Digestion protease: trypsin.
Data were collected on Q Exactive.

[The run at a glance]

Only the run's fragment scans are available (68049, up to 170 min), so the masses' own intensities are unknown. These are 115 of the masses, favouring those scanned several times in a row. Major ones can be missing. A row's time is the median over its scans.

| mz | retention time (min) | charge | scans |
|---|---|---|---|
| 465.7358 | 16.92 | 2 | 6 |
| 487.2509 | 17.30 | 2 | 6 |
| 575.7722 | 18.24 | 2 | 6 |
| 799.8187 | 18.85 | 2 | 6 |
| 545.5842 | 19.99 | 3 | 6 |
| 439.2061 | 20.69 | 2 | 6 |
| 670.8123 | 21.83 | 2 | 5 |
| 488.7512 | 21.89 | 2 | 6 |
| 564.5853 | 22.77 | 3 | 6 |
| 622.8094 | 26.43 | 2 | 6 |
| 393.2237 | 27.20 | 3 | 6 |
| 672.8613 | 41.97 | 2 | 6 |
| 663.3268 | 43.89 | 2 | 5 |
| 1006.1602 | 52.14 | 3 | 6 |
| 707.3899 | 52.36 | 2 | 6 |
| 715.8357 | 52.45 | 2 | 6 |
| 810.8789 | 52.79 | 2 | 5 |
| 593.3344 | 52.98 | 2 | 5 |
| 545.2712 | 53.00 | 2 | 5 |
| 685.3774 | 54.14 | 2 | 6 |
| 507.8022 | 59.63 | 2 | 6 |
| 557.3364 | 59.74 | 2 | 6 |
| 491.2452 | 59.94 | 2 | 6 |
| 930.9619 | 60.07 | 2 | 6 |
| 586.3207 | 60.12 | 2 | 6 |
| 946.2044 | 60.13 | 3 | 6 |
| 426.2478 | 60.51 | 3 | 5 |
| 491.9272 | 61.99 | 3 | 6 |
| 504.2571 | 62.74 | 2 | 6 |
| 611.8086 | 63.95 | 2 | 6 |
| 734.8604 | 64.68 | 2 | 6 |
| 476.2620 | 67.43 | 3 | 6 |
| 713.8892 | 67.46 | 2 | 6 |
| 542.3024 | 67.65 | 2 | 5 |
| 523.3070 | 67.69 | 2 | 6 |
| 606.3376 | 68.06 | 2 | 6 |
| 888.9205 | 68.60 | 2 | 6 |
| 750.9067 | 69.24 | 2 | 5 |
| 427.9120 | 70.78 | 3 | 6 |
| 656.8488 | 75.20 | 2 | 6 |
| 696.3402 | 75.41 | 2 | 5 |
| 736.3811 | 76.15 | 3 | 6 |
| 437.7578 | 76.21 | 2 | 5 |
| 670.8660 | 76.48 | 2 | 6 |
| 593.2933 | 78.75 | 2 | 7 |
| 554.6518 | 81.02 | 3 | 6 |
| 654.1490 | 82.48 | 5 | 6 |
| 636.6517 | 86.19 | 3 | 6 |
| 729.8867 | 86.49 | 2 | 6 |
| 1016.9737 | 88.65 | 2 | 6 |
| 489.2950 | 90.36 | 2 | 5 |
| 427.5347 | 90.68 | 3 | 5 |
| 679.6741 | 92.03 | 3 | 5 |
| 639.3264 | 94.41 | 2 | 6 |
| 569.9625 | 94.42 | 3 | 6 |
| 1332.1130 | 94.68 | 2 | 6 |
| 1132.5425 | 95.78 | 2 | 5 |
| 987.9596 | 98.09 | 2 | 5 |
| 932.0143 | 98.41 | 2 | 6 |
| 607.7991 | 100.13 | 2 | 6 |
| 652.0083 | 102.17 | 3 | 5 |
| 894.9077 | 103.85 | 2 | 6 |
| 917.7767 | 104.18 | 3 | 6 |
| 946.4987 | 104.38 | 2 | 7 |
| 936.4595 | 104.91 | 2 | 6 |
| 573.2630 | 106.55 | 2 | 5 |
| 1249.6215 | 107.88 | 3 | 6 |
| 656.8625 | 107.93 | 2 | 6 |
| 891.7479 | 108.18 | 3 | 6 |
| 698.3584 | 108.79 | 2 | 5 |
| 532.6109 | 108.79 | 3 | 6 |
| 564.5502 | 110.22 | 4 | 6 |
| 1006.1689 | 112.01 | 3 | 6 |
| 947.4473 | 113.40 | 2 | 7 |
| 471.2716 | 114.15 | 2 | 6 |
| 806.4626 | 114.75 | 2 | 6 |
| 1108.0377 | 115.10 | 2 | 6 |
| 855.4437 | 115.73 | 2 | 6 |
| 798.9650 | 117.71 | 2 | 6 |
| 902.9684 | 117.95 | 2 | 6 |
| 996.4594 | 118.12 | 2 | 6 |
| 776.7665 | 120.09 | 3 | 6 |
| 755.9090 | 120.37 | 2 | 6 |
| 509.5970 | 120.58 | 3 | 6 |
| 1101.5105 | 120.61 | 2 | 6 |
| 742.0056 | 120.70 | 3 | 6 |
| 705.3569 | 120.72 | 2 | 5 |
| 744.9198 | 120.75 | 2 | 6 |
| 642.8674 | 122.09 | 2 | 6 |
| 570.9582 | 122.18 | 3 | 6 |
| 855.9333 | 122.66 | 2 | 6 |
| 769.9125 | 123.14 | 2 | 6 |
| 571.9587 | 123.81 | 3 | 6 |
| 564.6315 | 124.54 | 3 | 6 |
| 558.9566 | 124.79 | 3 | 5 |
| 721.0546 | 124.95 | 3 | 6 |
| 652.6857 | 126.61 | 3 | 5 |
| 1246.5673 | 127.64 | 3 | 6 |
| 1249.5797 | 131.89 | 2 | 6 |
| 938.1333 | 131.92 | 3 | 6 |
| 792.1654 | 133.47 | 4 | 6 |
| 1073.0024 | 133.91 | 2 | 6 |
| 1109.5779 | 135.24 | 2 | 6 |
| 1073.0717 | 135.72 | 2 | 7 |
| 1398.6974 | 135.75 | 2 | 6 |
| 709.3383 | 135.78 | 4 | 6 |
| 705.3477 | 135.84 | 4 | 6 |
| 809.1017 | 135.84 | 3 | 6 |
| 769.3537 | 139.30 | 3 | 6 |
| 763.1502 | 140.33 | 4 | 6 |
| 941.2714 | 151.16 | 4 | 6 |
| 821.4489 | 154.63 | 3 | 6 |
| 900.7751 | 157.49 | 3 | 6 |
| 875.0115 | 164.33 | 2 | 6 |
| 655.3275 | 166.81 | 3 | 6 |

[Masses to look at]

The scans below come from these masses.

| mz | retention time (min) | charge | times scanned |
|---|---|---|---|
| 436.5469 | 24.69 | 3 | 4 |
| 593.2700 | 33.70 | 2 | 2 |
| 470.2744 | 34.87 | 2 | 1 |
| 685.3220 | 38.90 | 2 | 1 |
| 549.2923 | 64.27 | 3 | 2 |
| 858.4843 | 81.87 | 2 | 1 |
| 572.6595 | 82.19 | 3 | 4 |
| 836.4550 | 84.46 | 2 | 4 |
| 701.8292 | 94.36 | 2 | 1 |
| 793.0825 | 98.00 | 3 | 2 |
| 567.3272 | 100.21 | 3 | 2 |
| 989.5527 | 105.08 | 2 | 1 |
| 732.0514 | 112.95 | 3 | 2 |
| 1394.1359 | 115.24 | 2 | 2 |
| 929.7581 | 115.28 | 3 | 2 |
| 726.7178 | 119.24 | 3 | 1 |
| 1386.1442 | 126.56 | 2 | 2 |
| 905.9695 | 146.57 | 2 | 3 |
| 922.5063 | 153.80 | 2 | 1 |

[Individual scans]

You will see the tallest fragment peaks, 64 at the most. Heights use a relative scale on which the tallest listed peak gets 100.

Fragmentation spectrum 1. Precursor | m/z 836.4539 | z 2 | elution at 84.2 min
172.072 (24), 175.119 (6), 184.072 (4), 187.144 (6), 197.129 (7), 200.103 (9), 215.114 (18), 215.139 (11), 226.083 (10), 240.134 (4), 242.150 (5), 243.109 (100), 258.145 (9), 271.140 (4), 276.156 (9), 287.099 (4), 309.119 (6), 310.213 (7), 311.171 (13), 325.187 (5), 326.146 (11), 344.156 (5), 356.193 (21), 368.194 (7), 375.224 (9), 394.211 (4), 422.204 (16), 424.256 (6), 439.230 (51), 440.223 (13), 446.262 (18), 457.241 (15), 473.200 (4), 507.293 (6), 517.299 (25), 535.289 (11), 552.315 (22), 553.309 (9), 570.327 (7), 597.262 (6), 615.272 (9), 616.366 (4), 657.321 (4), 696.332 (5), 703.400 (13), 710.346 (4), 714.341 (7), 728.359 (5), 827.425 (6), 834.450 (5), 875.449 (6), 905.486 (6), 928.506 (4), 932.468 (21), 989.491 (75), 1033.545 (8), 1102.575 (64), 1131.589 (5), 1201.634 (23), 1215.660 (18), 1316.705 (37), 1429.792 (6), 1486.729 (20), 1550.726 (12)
What each peak is:
276.16,y(2)
517.30,y(5)
657.32,b(8)
728.36,b(9)
827.43,b(10)
258.15,y(2)-H2O
570.33,y(6)-H2O
710.35,b(9)-H2O
Rank 1: IGGGDSVAAVEKAGLAEK
Reliability: 60%
Other possibilities: n/a

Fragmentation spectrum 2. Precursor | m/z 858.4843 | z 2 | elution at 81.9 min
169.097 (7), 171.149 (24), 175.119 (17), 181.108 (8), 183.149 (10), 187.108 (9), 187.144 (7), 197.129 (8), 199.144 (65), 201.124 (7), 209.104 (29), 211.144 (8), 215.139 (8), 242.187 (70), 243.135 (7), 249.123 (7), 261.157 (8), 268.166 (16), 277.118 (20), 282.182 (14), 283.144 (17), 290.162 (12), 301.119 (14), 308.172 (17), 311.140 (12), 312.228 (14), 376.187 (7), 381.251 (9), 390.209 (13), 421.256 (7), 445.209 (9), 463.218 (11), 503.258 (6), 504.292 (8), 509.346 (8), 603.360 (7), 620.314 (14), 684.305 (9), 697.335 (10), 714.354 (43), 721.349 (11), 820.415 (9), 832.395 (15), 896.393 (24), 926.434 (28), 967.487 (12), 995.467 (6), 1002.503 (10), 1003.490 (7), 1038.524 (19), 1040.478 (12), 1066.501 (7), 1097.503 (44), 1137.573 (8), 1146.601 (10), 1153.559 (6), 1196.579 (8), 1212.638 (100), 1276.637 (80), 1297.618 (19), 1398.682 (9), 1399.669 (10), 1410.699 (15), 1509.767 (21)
What each peak is:
175.12,y(1)
896.39,y(7)
995.47,y(8)
1066.50,y(9)
1276.64,y(11)
199.14,b(2)
312.23,b(3)
620.31,y(5)-CH4SO
832.40,y(7)-CH4SO
1002.50,y(9)-CH4SO
1212.64,y(11)-CH4SO
171.15,a(2)
268.17,int. AVP
282.18,int. PLA
381.25,int. PLAV
Rank 1: VVLKPLAVPDM(ox)QFSR
Reliability: 99%
Other possibilities: n/a

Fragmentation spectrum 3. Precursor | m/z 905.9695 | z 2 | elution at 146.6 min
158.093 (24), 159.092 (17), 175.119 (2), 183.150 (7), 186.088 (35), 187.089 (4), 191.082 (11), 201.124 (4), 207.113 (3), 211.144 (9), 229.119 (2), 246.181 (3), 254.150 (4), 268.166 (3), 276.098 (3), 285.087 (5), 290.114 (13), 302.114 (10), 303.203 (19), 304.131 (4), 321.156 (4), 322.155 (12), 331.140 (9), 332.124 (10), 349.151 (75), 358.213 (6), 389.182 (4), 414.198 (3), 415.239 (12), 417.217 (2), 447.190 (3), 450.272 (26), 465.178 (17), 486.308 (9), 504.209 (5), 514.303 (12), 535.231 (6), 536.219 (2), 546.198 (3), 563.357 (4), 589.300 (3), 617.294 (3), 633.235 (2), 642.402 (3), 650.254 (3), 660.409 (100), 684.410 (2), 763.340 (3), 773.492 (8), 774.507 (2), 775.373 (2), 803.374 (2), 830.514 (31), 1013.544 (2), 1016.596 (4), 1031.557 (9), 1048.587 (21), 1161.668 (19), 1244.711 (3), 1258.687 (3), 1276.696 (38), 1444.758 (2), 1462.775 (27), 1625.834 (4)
What each peak is:
246.18,y(2)
303.20,y(3)
450.27,y(4)
563.36,y(5)
660.41,y(6)
773.49,y(7)
830.51,y(8)
1048.59,y(9)
1161.67,y(10)
1276.70,y(11)
1462.78,y(12)
1625.83,y(13)
186.09,b(2)
349.15,b(3)
535.23,b(4)
650.25,b(5)
763.34,b(6)
1031.56,y(9)-NH3
1258.69,y(11)-H2O
1444.76,y(12)-H2O
331.14,b(3)-H2O
332.12,b(3)-NH3
633.24,b(5)-NH3
158.09,a(2)
321.16,a(3)
183.15,int. LP-CO
201.12,int. DL-CO
211.14,int. LP
229.12,int. DL
268.17,int. GLP
276.10,int. W(diox)G
302.11,int. WD
358.21,int. PLF
389.18,int. LW(diox)G
447.19,int. DLW(diox)
465.18,int. YWD
504.21,int. DLW(diox)G
514.30,int. PLFGV
159.09,immonium W
187.09,b(2) isotope
Rank 1: NAYWDLW(diox)GLPLFGVK
Reliability: 90%
Other possibilities: n/a

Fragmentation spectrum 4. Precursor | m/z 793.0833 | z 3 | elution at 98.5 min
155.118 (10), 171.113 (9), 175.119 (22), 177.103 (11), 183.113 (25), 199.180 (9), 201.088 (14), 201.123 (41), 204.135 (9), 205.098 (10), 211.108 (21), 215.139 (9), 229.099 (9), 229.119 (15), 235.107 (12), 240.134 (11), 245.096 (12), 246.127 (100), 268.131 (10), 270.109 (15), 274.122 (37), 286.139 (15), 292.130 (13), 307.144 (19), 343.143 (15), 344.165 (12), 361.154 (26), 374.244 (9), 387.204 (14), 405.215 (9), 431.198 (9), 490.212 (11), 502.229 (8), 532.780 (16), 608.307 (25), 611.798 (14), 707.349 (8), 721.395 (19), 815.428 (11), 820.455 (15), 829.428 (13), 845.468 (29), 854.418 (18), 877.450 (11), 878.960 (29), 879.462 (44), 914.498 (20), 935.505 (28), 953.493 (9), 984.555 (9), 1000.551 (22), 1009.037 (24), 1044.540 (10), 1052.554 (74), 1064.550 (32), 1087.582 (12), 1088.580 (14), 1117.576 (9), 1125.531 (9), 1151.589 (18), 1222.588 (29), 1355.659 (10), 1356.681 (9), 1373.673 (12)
What each peak is:
175.12,y(1)
845.47,y(7)
1373.67,y(12)
829.43,y(14) 2+
878.96,y(15) 2+
935.51,y(16) 2+
1009.04,y(17) 2+
1052.55,y(18) 2+
274.12,b(2)
361.15,b(3)
1355.66,y(12)-H2O
343.14,b(3)-H2O
490.21,b(4)-H2O
246.13,a(2)
268.13,int. PTS-H2O
286.14,int. PTS
879.46,y(15) 2+ isotope
Rank 1: C(cam)LSFIVQRPTSNEPGFQLQR
Reliability: 90%
Other possibilities: n/a

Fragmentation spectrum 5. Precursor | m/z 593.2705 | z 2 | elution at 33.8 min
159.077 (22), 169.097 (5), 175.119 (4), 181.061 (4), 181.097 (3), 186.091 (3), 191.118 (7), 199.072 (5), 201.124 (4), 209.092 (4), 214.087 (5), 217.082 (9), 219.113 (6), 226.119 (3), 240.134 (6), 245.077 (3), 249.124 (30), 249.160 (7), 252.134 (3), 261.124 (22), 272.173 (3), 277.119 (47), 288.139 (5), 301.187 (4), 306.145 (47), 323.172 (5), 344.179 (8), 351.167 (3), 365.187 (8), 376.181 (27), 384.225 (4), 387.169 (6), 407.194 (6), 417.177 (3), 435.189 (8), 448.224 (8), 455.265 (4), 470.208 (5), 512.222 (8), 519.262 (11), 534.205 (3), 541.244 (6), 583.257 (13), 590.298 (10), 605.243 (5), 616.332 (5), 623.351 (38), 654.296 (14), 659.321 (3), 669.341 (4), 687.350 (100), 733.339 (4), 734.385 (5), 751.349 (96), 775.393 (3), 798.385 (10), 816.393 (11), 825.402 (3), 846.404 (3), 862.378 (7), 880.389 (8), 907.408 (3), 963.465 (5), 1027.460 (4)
What each peak is:
365.19,y(3)
583.26,y(5)
654.30,y(6)
751.35,y(7)
376.18,y(7) 2+
880.39,y(8)
1027.46,y(9)
159.08,b(2)
306.15,b(3)
435.19,b(4)
201.12,y(2)-NH3
301.19,y(3)-CH4SO
519.26,y(5)-CH4SO
590.30,y(6)-CH4SO
687.35,y(7)-CH4SO
733.34,y(7)-H2O
344.18,y(7)-CH4SO 2+
816.39,y(8)-CH4SO
862.38,y(8)-H2O
963.47,y(9)-CH4SO
541.24,y(10)-NH3 2+
417.18,b(4)-H2O
407.19,a(4)
387.17,int. PASM
534.21,int. PASMM(ox)
605.24,int. PASMM(ox)A
Rank 1: SAFEPASMM(ox)AK
Reliability: 95%
Other possibilities: n/a

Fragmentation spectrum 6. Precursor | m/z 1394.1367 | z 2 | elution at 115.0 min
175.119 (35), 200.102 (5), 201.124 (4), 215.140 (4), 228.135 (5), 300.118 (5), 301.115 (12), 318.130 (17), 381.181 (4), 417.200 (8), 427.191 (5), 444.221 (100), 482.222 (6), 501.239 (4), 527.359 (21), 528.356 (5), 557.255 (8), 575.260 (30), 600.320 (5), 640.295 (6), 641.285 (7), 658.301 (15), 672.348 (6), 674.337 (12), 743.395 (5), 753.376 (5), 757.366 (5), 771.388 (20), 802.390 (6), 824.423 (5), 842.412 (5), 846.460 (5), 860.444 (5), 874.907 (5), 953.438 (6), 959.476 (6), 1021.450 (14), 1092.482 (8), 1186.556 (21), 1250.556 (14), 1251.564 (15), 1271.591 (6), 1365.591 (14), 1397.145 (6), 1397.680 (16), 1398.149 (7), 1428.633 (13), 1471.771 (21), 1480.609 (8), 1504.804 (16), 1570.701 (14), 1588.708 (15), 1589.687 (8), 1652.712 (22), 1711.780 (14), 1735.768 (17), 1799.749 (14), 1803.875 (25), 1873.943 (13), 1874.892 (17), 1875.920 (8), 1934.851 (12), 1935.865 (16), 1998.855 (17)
What each peak is: no assignments
Rank 1: no peptide assigned

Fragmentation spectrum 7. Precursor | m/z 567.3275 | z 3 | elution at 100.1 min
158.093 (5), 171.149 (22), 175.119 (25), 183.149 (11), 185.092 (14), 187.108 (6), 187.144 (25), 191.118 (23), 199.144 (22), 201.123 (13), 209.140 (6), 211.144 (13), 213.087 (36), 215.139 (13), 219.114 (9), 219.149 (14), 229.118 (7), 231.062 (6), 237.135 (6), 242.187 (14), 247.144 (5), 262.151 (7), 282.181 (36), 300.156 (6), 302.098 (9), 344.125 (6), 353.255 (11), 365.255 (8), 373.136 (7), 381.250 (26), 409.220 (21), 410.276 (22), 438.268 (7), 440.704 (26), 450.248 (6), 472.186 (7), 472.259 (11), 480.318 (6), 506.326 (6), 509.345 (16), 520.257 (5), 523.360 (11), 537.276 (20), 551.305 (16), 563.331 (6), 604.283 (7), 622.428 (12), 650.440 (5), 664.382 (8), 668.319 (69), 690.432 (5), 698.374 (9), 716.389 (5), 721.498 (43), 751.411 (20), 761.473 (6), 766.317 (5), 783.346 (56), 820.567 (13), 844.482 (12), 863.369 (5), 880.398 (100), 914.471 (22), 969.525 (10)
Against scan 2, this peptide measures about 15.99 Da lighter. Shared peaks include scan 2's b(2) and y(1). Shifted by that mass: that scan's y(7) to 880.40.
What each peak is:
175.12,y(1)
262.15,y(2)
409.22,y(3)
537.28,y(4)
668.32,y(5)
783.35,y(6)
880.40,y(7)
440.70,y(7) 2+
751.41,y(13) 2+
199.14,b(2)
721.50,b(7)
820.57,b(8)
158.09,y(1)-NH3
520.26,y(4)-NH3
766.32,y(6)-NH3
863.37,y(7)-NH3
171.15,a(2)
183.15,int. PL-CO
185.09,int. PD-CO
211.14,int. PL
213.09,int. PD
242.19,int. LK
282.18,int. PLA
344.13,int. PDM
381.25,int. PLAV
410.28,int. KPLA
472.19,int. PDMQ
Rank 1: VVLKPLAVPDMQFSR
Reliability: 99%
Other possibilities: n/a

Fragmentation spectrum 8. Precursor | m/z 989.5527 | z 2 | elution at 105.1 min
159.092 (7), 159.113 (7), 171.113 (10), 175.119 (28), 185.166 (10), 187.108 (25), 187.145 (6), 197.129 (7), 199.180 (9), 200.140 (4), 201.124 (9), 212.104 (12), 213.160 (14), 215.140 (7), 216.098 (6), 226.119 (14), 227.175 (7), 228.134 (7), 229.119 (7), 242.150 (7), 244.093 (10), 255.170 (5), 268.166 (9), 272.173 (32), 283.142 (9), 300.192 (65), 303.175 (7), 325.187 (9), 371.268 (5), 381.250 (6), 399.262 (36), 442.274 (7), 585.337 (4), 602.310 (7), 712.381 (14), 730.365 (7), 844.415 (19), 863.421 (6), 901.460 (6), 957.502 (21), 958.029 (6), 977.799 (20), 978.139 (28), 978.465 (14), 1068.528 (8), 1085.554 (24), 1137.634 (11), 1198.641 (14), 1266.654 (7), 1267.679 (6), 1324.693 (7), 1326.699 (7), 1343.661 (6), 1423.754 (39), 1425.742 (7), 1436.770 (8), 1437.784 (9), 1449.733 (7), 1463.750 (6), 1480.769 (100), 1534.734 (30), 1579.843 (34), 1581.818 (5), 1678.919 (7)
What each peak is:
175.12,y(1)
272.17,y(2)
442.27,y(4)
602.31,y(5)
730.37,y(6)
844.42,y(7)
957.50,y(8)
1085.55,y(9)
1198.64,y(10)
1326.70,y(11)
1423.75,y(12)
712.38,y(12) 2+
1480.77,y(13)
1579.84,y(14)
1678.92,y(15)
187.11,b(2)
300.19,b(3)
399.26,b(4)
1068.53,y(9)-NH3
1463.75,y(13)-NH3
381.25,b(4)-H2O
159.11,a(2)
371.27,a(4)
171.11,int. GL
185.17,int. VI-CO
200.14,int. LN-CO
213.16,int. VI
226.12,int. PQ
228.13,int. LN
242.15,int. QL
268.17,int. GLP
283.14,int. GPQ
Rank 1: SVIVVGPQLQLNQC(cam)GLPR
Reliability: 99%
Other possibilities: n/a

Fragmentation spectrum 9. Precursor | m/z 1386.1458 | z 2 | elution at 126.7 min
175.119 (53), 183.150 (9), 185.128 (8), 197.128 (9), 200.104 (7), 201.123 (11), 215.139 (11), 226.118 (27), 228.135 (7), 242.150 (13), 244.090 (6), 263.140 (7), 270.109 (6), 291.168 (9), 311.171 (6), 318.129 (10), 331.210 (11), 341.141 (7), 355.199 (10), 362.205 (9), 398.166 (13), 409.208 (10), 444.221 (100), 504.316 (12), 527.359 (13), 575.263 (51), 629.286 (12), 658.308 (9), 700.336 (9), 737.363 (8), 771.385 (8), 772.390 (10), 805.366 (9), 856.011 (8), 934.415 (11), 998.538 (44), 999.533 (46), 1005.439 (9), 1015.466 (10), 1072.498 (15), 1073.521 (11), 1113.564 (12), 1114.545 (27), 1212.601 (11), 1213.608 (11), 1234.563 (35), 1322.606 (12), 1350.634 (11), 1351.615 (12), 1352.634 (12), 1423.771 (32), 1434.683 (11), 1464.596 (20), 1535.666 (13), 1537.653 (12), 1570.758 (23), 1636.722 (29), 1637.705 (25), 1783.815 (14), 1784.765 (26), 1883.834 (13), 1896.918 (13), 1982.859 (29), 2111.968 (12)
What each peak is: no assignments
Rank 1: no reliable match

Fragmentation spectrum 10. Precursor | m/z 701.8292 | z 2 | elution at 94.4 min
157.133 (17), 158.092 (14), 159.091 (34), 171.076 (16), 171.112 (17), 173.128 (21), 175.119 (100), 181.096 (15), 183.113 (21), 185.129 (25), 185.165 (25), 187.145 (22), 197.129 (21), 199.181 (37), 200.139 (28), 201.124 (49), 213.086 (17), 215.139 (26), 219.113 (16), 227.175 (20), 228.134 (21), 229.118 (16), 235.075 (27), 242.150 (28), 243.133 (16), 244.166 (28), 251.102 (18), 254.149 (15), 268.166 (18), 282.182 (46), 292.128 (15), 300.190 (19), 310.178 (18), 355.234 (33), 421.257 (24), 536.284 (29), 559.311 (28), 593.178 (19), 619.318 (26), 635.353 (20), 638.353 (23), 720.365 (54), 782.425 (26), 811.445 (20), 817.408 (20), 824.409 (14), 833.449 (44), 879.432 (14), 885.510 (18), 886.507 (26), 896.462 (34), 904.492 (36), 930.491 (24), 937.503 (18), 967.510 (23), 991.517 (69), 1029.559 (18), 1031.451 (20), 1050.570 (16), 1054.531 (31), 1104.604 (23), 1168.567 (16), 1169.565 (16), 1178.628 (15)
What each peak is:
175.12,y(1)
421.26,y(3)
536.28,y(4)
635.35,y(5)
782.43,y(6)
896.46,y(7)
967.51,y(8)
1054.53,y(9)
1168.57,y(10)
235.08,b(2)
158.09,y(1)-NH3
879.43,y(7)-NH3
171.08,b(2)-CH4SO
1169.57,y(10) isotope
Rank 1: M(ox)SNSANFVDVFR
Reliability: 99%
Other possibilities: n/a
Likely co-fragmented peptide: LSVLSAITSTQQR (2+), giving b(2) 201.12, b(3) 300.19, y(5) 619.32, y(6) 720.37, y(7) 833.45, y(8) 904.49, y(9) 991.52, y(10) 1104.60

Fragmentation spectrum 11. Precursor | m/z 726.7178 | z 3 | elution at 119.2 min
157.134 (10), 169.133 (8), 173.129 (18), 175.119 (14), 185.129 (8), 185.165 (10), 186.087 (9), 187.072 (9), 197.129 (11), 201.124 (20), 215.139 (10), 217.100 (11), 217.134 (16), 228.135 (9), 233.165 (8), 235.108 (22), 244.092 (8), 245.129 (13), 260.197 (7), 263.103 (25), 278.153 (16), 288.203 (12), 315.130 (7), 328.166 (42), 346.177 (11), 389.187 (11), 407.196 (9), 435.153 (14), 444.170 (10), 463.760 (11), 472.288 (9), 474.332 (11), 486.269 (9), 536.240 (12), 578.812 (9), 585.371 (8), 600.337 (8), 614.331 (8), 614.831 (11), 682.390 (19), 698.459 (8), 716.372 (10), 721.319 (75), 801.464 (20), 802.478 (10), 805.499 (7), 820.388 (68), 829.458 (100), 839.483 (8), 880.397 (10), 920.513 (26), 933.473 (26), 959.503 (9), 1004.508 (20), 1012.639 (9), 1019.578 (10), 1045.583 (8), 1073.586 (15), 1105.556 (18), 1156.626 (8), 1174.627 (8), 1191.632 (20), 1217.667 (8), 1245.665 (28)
What each peak is:
278.15,y(2)
407.20,y(3)
536.24,y(4)
721.32,y(6)
820.39,y(7)
933.47,y(8)
1004.51,y(9)
1105.56,y(10)
486.27,b(4)
682.39,b(6)
829.46,b(7)
463.76,b(8) 2+
1073.59,b(9)
1174.63,b(10)
1245.67,b(11)
389.19,y(3)-H2O
1156.63,b(10)-H2O
578.81,b(10)-H2O 2+
614.33,b(11)-H2O 2+
801.46,a(7)
1045.58,a(9)
1217.67,a(11)
157.13,int. AI-CO
169.13,int. PV-CO
173.13,int. TV-CO
185.13,int. AI
186.09,int. GQ
197.13,int. PV
201.12,int. TV
217.13,int. FP-CO
245.13,int. FP
315.13,int. GQE
328.17,int. PFT-H2O
346.18,int. PFT
444.17,int. GQEE
614.83,b(11)-H2O 2+ isotope
Rank 1: ETVRPVFPFTAIVGQEEMK
Reliability: 99%
Other possibilities: n/a

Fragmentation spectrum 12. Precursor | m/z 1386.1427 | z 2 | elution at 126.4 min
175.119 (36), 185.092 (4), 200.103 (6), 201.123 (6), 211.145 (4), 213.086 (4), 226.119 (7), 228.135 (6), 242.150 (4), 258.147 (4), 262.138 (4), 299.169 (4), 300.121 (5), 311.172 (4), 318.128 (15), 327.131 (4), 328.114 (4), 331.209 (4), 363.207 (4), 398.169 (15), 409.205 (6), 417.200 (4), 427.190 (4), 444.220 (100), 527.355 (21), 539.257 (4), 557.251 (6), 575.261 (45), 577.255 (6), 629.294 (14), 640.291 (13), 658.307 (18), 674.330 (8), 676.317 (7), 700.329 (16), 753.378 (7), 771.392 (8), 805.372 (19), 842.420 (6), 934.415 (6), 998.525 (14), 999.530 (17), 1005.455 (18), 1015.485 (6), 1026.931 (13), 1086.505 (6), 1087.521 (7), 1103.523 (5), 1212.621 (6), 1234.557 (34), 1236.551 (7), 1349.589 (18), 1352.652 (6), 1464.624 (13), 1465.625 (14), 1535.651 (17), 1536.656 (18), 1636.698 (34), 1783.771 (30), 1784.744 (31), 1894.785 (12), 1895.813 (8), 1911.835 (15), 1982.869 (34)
What each peak is: no assignments
Rank 1: no peptide assigned

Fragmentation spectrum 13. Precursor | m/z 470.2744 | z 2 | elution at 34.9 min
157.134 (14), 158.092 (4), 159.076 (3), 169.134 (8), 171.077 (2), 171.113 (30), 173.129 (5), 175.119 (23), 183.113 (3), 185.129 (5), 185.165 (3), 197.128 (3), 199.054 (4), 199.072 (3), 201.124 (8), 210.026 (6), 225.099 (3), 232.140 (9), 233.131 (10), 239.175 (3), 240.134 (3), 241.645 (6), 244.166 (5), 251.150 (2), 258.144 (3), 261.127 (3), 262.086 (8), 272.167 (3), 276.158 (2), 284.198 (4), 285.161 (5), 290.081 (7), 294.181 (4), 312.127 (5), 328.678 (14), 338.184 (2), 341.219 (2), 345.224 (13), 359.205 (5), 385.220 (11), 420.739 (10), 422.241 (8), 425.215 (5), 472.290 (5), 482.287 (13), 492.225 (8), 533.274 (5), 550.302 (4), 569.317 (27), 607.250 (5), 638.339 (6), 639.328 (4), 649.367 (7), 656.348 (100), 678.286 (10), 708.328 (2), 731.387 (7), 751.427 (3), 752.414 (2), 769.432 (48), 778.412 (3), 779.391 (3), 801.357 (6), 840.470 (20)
What each peak is:
175.12,y(1)
232.14,y(2)
345.22,y(3)
482.29,y(4)
241.65,y(4) 2+
569.32,y(5)
285.16,y(5) 2+
656.35,y(6)
328.68,y(6) 2+
769.43,y(7)
385.22,y(7) 2+
840.47,y(8)
420.74,y(8) 2+
171.11,b(2)
284.20,b(3)
158.09,y(1)-NH3
233.13,y(4)-NH3 2+
276.16,y(5)-H2O 2+
638.34,y(6)-H2O
751.43,y(7)-H2O
157.13,int. AI-CO
173.13,int. IS-CO
183.11,int. IS-H2O
185.13,int. AI
201.12,int. IS
225.10,int. SH
251.15,int. HL
338.18,int. SHL
425.22,int. ISSH
Rank 1: VAISSHLGR
Reliability: 99%
Other possibilities: n/a

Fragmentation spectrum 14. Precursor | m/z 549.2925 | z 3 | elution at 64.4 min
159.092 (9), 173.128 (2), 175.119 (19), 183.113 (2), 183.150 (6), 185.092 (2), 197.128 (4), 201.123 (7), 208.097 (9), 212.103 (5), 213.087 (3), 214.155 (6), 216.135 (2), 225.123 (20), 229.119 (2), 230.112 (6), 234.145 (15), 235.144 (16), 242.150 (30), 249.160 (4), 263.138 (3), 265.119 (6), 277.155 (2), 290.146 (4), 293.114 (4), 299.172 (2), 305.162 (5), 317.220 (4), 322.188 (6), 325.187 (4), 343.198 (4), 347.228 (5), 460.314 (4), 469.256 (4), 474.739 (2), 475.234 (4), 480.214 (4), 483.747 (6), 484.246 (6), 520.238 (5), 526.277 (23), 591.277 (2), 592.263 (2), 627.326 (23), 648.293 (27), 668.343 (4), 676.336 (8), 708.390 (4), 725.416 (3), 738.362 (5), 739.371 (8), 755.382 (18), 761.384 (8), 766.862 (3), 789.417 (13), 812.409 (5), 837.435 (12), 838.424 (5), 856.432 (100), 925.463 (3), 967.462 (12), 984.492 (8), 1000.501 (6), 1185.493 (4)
What each peak is:
175.12,y(1)
290.15,y(2)
520.24,y(4)
591.28,y(5)
648.29,y(6)
761.38,y(7)
Rank 1: KVSMIDLPLGATEDR selected as M+1
Reliability: 75%
Other possibilities: n/a

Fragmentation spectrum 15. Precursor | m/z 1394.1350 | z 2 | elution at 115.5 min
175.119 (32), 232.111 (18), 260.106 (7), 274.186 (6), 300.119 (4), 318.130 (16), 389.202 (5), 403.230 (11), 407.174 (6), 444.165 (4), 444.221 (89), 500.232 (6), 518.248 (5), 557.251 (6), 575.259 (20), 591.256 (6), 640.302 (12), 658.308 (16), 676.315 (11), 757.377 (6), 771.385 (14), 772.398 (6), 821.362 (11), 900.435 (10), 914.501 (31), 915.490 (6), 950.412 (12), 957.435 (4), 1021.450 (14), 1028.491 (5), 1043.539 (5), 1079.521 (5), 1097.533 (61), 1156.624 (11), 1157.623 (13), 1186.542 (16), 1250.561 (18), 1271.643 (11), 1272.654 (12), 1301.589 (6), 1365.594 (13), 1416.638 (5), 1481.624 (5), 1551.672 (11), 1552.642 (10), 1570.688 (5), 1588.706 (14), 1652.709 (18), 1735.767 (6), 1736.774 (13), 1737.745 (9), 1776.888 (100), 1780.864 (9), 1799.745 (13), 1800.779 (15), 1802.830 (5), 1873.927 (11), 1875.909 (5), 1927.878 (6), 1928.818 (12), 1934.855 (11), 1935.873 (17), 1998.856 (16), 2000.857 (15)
What each peak is: no assignments
Rank 1: no peptide assigned

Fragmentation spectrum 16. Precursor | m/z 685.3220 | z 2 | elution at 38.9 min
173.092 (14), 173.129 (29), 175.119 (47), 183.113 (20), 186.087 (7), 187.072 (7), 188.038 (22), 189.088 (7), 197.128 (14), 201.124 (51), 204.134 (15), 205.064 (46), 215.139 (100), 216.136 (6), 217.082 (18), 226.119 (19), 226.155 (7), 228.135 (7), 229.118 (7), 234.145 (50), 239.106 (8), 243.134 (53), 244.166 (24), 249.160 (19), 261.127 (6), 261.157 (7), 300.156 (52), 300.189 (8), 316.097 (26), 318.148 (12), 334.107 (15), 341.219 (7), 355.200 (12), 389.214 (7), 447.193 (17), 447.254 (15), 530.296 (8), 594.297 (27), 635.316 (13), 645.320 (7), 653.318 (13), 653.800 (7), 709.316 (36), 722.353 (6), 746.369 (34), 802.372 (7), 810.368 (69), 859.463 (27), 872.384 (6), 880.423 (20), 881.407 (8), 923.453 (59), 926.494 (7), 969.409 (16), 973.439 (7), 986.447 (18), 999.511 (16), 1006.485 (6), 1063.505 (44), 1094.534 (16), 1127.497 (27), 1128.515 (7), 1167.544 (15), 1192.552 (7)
What each peak is:
234.15,y(2)
447.25,y(4)
594.30,y(5)
709.32,y(6)
810.37,y(7)
923.45,y(8)
1127.50,y(10)
243.13,b(2)
300.16,b(3)
447.19,b(4)
216.14,y(2)-H2O
530.30,y(5)-CH4SO
645.32,y(6)-CH4SO
746.37,y(7)-CH4SO
1006.49,y(9)-CH4SO
1063.51,y(10)-CH4SO
1192.55,y(11)-CH4SO
215.14,a(2)
653.32,precursor-CH4SO 2+
316.10,int. EGM(ox)-H2O
318.15,int. GM(ox)L
334.11,int. EGM(ox)
Rank 1: LEGM(ox)LTDM(ox)NVSK
Reliability: 99%
Other possibilities: n/a

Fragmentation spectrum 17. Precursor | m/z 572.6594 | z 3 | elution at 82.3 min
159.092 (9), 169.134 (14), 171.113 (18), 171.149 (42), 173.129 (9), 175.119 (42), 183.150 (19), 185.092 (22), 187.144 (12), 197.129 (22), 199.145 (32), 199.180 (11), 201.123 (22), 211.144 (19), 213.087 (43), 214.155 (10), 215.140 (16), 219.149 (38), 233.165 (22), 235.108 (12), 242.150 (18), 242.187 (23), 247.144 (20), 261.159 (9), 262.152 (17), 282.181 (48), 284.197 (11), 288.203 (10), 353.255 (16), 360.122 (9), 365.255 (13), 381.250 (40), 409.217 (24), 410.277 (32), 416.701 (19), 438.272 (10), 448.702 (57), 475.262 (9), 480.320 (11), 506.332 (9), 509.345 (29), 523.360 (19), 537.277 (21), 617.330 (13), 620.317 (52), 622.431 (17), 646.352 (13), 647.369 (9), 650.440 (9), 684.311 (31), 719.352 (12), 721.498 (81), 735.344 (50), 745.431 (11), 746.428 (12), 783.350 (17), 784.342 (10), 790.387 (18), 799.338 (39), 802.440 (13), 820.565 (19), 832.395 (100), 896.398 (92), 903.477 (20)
The same neutral mass as scan 2, at another charge and at about the same time. Shared peaks include scan 2's b(2), y(1) and y(7).
What each peak is:
175.12,y(1)
262.15,y(2)
409.22,y(3)
537.28,y(4)
684.31,y(5)
799.34,y(6)
896.40,y(7)
448.70,y(7) 2+
199.15,b(2)
721.50,b(7)
820.57,b(8)
620.32,y(5)-CH4SO
735.34,y(6)-CH4SO
832.40,y(7)-CH4SO
416.70,y(7)-CH4SO 2+
171.15,a(2)
282.18,int. PLA
284.20,int. LAV
360.12,int. PDM(ox)
381.25,int. PLAV
410.28,int. KPLA
Rank 1: VVLKPLAVPDM(ox)QFSR
Reliability: 99%
Other possibilities: n/a

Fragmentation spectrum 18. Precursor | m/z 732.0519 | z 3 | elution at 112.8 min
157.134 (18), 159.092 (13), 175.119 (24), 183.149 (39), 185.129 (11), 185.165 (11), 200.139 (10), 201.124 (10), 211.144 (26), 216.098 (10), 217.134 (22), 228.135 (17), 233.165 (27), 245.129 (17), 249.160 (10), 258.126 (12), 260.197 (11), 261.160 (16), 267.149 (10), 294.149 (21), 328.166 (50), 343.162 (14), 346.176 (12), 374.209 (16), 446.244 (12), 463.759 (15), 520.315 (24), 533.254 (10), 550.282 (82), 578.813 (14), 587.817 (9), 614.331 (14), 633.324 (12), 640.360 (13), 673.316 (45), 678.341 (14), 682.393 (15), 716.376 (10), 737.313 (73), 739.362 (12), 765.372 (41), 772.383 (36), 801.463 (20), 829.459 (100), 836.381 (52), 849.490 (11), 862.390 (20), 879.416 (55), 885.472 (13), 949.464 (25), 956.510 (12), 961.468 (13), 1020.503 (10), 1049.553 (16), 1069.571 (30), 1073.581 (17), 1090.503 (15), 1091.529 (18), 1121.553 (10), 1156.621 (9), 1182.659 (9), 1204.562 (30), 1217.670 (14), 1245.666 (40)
Compared with scan 11, this peptide measures about 16.00 Da heavier. Recurring here: scan 11's b(6), b(7), b(8) 2+, b(9) and b(11). Moved by the same mass: that scan's y(2) to 294.15, y(6) to 737.31, y(7) to 836.38, y(8) to 949.46, y(9) to 1020.50.
What each peak is:
294.15,y(2)
737.31,y(6)
836.38,y(7)
949.46,y(8)
1020.50,y(9)
1121.55,y(10)
682.39,b(6)
829.46,b(7)
463.76,b(8) 2+
1073.58,b(9)
587.82,b(10) 2+
1245.67,b(11)
673.32,y(6)-CH4SO
772.38,y(7)-CH4SO
885.47,y(8)-CH4SO
956.51,y(9)-CH4SO
1156.62,b(10)-H2O
578.81,b(10)-H2O 2+
614.33,b(11)-H2O 2+
801.46,a(7)
1217.67,a(11)
328.17,int. PFT-H2O
346.18,int. PFT
Rank 1: ETVRPVFPFTAIVGQEEM(ox)K
Reliability: 99%
Other possibilities: n/a

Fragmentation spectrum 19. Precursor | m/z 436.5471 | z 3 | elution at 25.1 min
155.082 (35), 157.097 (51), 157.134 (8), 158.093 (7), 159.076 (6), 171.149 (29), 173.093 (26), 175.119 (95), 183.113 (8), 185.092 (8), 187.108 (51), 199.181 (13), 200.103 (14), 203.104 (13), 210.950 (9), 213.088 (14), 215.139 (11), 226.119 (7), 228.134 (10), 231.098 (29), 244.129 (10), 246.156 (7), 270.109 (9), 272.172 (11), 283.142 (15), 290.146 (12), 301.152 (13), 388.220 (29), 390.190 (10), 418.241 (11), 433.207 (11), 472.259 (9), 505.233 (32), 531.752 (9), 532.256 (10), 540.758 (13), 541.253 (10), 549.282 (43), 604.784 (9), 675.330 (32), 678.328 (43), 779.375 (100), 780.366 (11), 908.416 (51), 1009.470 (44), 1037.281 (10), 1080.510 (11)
What each peak is:
175.12,y(1)
290.15,y(2)
418.24,y(3)
549.28,y(4)
678.33,y(5)
779.38,y(6)
390.19,y(6) 2+
908.42,y(7)
1009.47,y(8)
505.23,y(8) 2+
1080.51,y(9)
540.76,y(9) 2+
604.78,y(11) 2+
157.10,b(2)
228.13,b(3)
158.09,y(1)-NH3
532.26,y(4)-NH3
531.75,y(9)-H2O 2+
155.08,int. AT-H2O
173.09,int. AT
200.10,int. GAA
203.10,int. TE-CO
213.09,int. TE-H2O
231.10,int. TE
244.13,int. KD
301.15,int. GAAT
Rank 1: VGAATETEMKDR
Reliability: 99%
Other possibilities: n/a

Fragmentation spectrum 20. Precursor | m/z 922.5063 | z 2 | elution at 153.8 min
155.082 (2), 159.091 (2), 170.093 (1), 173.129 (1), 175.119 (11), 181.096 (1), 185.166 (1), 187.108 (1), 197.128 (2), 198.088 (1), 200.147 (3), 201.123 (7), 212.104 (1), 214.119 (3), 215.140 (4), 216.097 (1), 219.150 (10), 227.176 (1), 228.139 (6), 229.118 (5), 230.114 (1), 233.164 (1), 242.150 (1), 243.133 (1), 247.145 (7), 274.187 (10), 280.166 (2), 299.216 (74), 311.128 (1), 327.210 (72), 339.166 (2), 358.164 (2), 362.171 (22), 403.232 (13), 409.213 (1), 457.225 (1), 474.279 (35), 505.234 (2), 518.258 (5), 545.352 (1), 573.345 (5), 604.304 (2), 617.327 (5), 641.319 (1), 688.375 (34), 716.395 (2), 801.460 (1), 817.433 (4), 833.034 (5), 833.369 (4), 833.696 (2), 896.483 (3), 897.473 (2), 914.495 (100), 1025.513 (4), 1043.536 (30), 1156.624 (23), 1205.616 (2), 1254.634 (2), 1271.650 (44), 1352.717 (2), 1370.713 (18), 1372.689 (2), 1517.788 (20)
What each peak is:
175.12,y(1)
274.19,y(2)
403.23,y(3)
518.26,y(4)
617.33,y(5)
716.40,y(6)
817.43,y(7)
914.50,y(8)
1043.54,y(9)
1156.62,y(10)
1271.65,y(11)
1370.71,y(12)
1517.79,y(13)
327.21,b(3)
474.28,b(4)
573.35,b(5)
688.38,b(6)
801.46,b(7)
896.48,y(8)-H2O
897.47,y(8)-NH3
1254.63,y(11)-NH3
1352.72,y(12)-H2O
200.15,a(2)
299.22,a(3)
545.35,a(5)
173.13,int. TV-CO
201.12,int. TV
215.14,int. LE-CO
219.15,int. VF-CO
229.12,int. DL
243.13,int. LE
247.15,int. VF
358.16,int. DLE
362.17,int. FVD
641.32,int. PTVVDE
Rank 1: RAVFVDLEPTVVDEVR
Reliability: 99%
Other possibilities: n/a

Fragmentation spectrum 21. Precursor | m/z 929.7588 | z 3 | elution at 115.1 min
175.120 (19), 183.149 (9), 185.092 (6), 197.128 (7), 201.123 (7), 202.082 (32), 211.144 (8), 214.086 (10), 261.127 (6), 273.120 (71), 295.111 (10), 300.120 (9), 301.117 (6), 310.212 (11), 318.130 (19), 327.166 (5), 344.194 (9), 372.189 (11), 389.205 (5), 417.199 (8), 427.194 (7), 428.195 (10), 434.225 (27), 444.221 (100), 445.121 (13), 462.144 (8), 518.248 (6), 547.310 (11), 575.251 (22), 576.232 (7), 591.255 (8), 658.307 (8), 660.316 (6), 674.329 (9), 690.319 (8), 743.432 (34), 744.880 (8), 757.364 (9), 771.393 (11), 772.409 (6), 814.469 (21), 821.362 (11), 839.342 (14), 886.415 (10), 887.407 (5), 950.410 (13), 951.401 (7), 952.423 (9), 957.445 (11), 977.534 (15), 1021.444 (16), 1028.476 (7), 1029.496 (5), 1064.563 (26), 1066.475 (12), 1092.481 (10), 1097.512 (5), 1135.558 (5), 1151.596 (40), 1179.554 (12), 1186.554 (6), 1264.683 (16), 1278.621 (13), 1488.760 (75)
What each peak is: no assignments
Rank 1: unknown

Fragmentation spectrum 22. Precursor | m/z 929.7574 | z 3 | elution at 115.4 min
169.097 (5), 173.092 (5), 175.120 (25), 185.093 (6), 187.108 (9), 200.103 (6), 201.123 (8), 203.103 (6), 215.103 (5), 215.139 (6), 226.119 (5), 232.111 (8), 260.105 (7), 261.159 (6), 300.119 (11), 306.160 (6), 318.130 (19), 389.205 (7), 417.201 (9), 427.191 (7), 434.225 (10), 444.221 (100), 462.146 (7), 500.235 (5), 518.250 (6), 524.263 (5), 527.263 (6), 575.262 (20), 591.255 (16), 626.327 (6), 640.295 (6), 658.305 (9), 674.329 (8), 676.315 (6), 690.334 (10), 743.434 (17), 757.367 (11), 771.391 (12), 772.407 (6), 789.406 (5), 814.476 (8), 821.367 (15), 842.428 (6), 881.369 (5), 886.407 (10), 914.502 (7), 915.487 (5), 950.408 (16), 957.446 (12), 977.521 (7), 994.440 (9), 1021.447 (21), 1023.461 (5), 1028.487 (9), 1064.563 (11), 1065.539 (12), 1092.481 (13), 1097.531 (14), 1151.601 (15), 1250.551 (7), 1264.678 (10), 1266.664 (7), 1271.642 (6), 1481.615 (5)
What each peak is: no assignments
Rank 1: no peptide assigned

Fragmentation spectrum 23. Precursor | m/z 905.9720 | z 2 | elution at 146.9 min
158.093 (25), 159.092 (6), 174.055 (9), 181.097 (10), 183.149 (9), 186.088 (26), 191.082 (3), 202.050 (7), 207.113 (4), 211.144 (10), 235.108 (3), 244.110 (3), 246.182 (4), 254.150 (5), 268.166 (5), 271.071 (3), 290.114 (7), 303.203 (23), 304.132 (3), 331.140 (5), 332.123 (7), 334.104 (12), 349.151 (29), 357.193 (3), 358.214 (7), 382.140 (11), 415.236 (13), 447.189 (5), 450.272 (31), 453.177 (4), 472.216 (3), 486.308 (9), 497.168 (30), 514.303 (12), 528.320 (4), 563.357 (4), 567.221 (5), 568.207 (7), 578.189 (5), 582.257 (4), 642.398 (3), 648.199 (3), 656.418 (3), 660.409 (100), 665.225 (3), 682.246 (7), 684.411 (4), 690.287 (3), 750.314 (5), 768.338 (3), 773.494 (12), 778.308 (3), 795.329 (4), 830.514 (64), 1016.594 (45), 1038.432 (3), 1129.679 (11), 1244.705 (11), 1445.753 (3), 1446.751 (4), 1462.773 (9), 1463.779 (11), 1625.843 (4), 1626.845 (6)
Same precursor as scan 3 and at about the same time. A modification may sit on another residue here, which would move the fragments between the two sites. Shared peaks include scan 3's y(3), y(4), y(5), y(6), y(7), y(8), y(12) and y(13).
What each peak is:
246.18,y(2)
303.20,y(3)
450.27,y(4)
563.36,y(5)
660.41,y(6)
773.49,y(7)
830.51,y(8)
1016.59,y(9)
1129.68,y(10)
1244.71,y(11)
1462.77,y(12)
1625.84,y(13)
186.09,b(2)
349.15,b(3)
567.22,b(4)
682.25,b(5)
795.33,b(6)
1038.43,b(8)
1445.75,y(12)-NH3
331.14,b(3)-H2O
332.12,b(3)-NH3
665.23,b(5)-NH3
778.31,b(6)-NH3
158.09,a(2)
183.15,int. LP-CO
207.11,int. AY-CO
211.14,int. LP
235.11,int. AY
244.11,int. WG
268.17,int. GLP
334.10,int. W(diox)D
357.19,int. LWG
358.21,int. PLF
382.14,int. YW(diox)
415.24,int. PLFG
447.19,int. W(diox)DL
453.18,int. AYW(diox)
472.22,int. DLWG
497.17,int. YW(diox)D
514.30,int. PLFGV
568.21,int. AYW(diox)D
159.09,immonium W
1446.75,y(12)-NH3 isotope
1463.78,y(12) isotope
1626.85,y(13) isotope
Rank 1: NAYW(diox)DLWGLPLFGVK
Reliability: 90%
Other possibilities: n/a

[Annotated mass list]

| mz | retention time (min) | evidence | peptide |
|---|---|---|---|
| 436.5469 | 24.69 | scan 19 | VGAATETEMKDR |
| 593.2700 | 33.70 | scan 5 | SAFEPASMM(ox)AK |
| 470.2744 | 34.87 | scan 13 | VAISSHLGR |
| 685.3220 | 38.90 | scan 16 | LEGM(ox)LTDM(ox)NVSK |
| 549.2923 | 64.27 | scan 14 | KVSMIDLPLGATEDR selected as M+1 (uncertain) |
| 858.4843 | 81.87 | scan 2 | VVLKPLAVPDM(ox)QFSR |
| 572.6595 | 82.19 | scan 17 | VVLKPLAVPDM(ox)QFSR |
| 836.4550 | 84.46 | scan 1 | IGGGDSVAAVEKAGLAEK (uncertain) |
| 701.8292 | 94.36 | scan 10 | M(ox)SNSANFVDVFR |
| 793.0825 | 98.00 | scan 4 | C(cam)LSFIVQRPTSNEPGFQLQR |
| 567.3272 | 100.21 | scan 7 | VVLKPLAVPDMQFSR |
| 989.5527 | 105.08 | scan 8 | SVIVVGPQLQLNQC(cam)GLPR |
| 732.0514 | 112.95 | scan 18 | ETVRPVFPFTAIVGQEEM(ox)K |
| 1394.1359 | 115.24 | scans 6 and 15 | unknown |
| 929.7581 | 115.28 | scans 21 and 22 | unknown |
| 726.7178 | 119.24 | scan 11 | ETVRPVFPFTAIVGQEEMK |
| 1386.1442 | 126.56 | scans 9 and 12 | unknown |
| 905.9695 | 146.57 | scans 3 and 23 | NAYW(diox)DLWGLPLFGVK |
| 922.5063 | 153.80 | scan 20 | RAVFVDLEPTVVDEVR |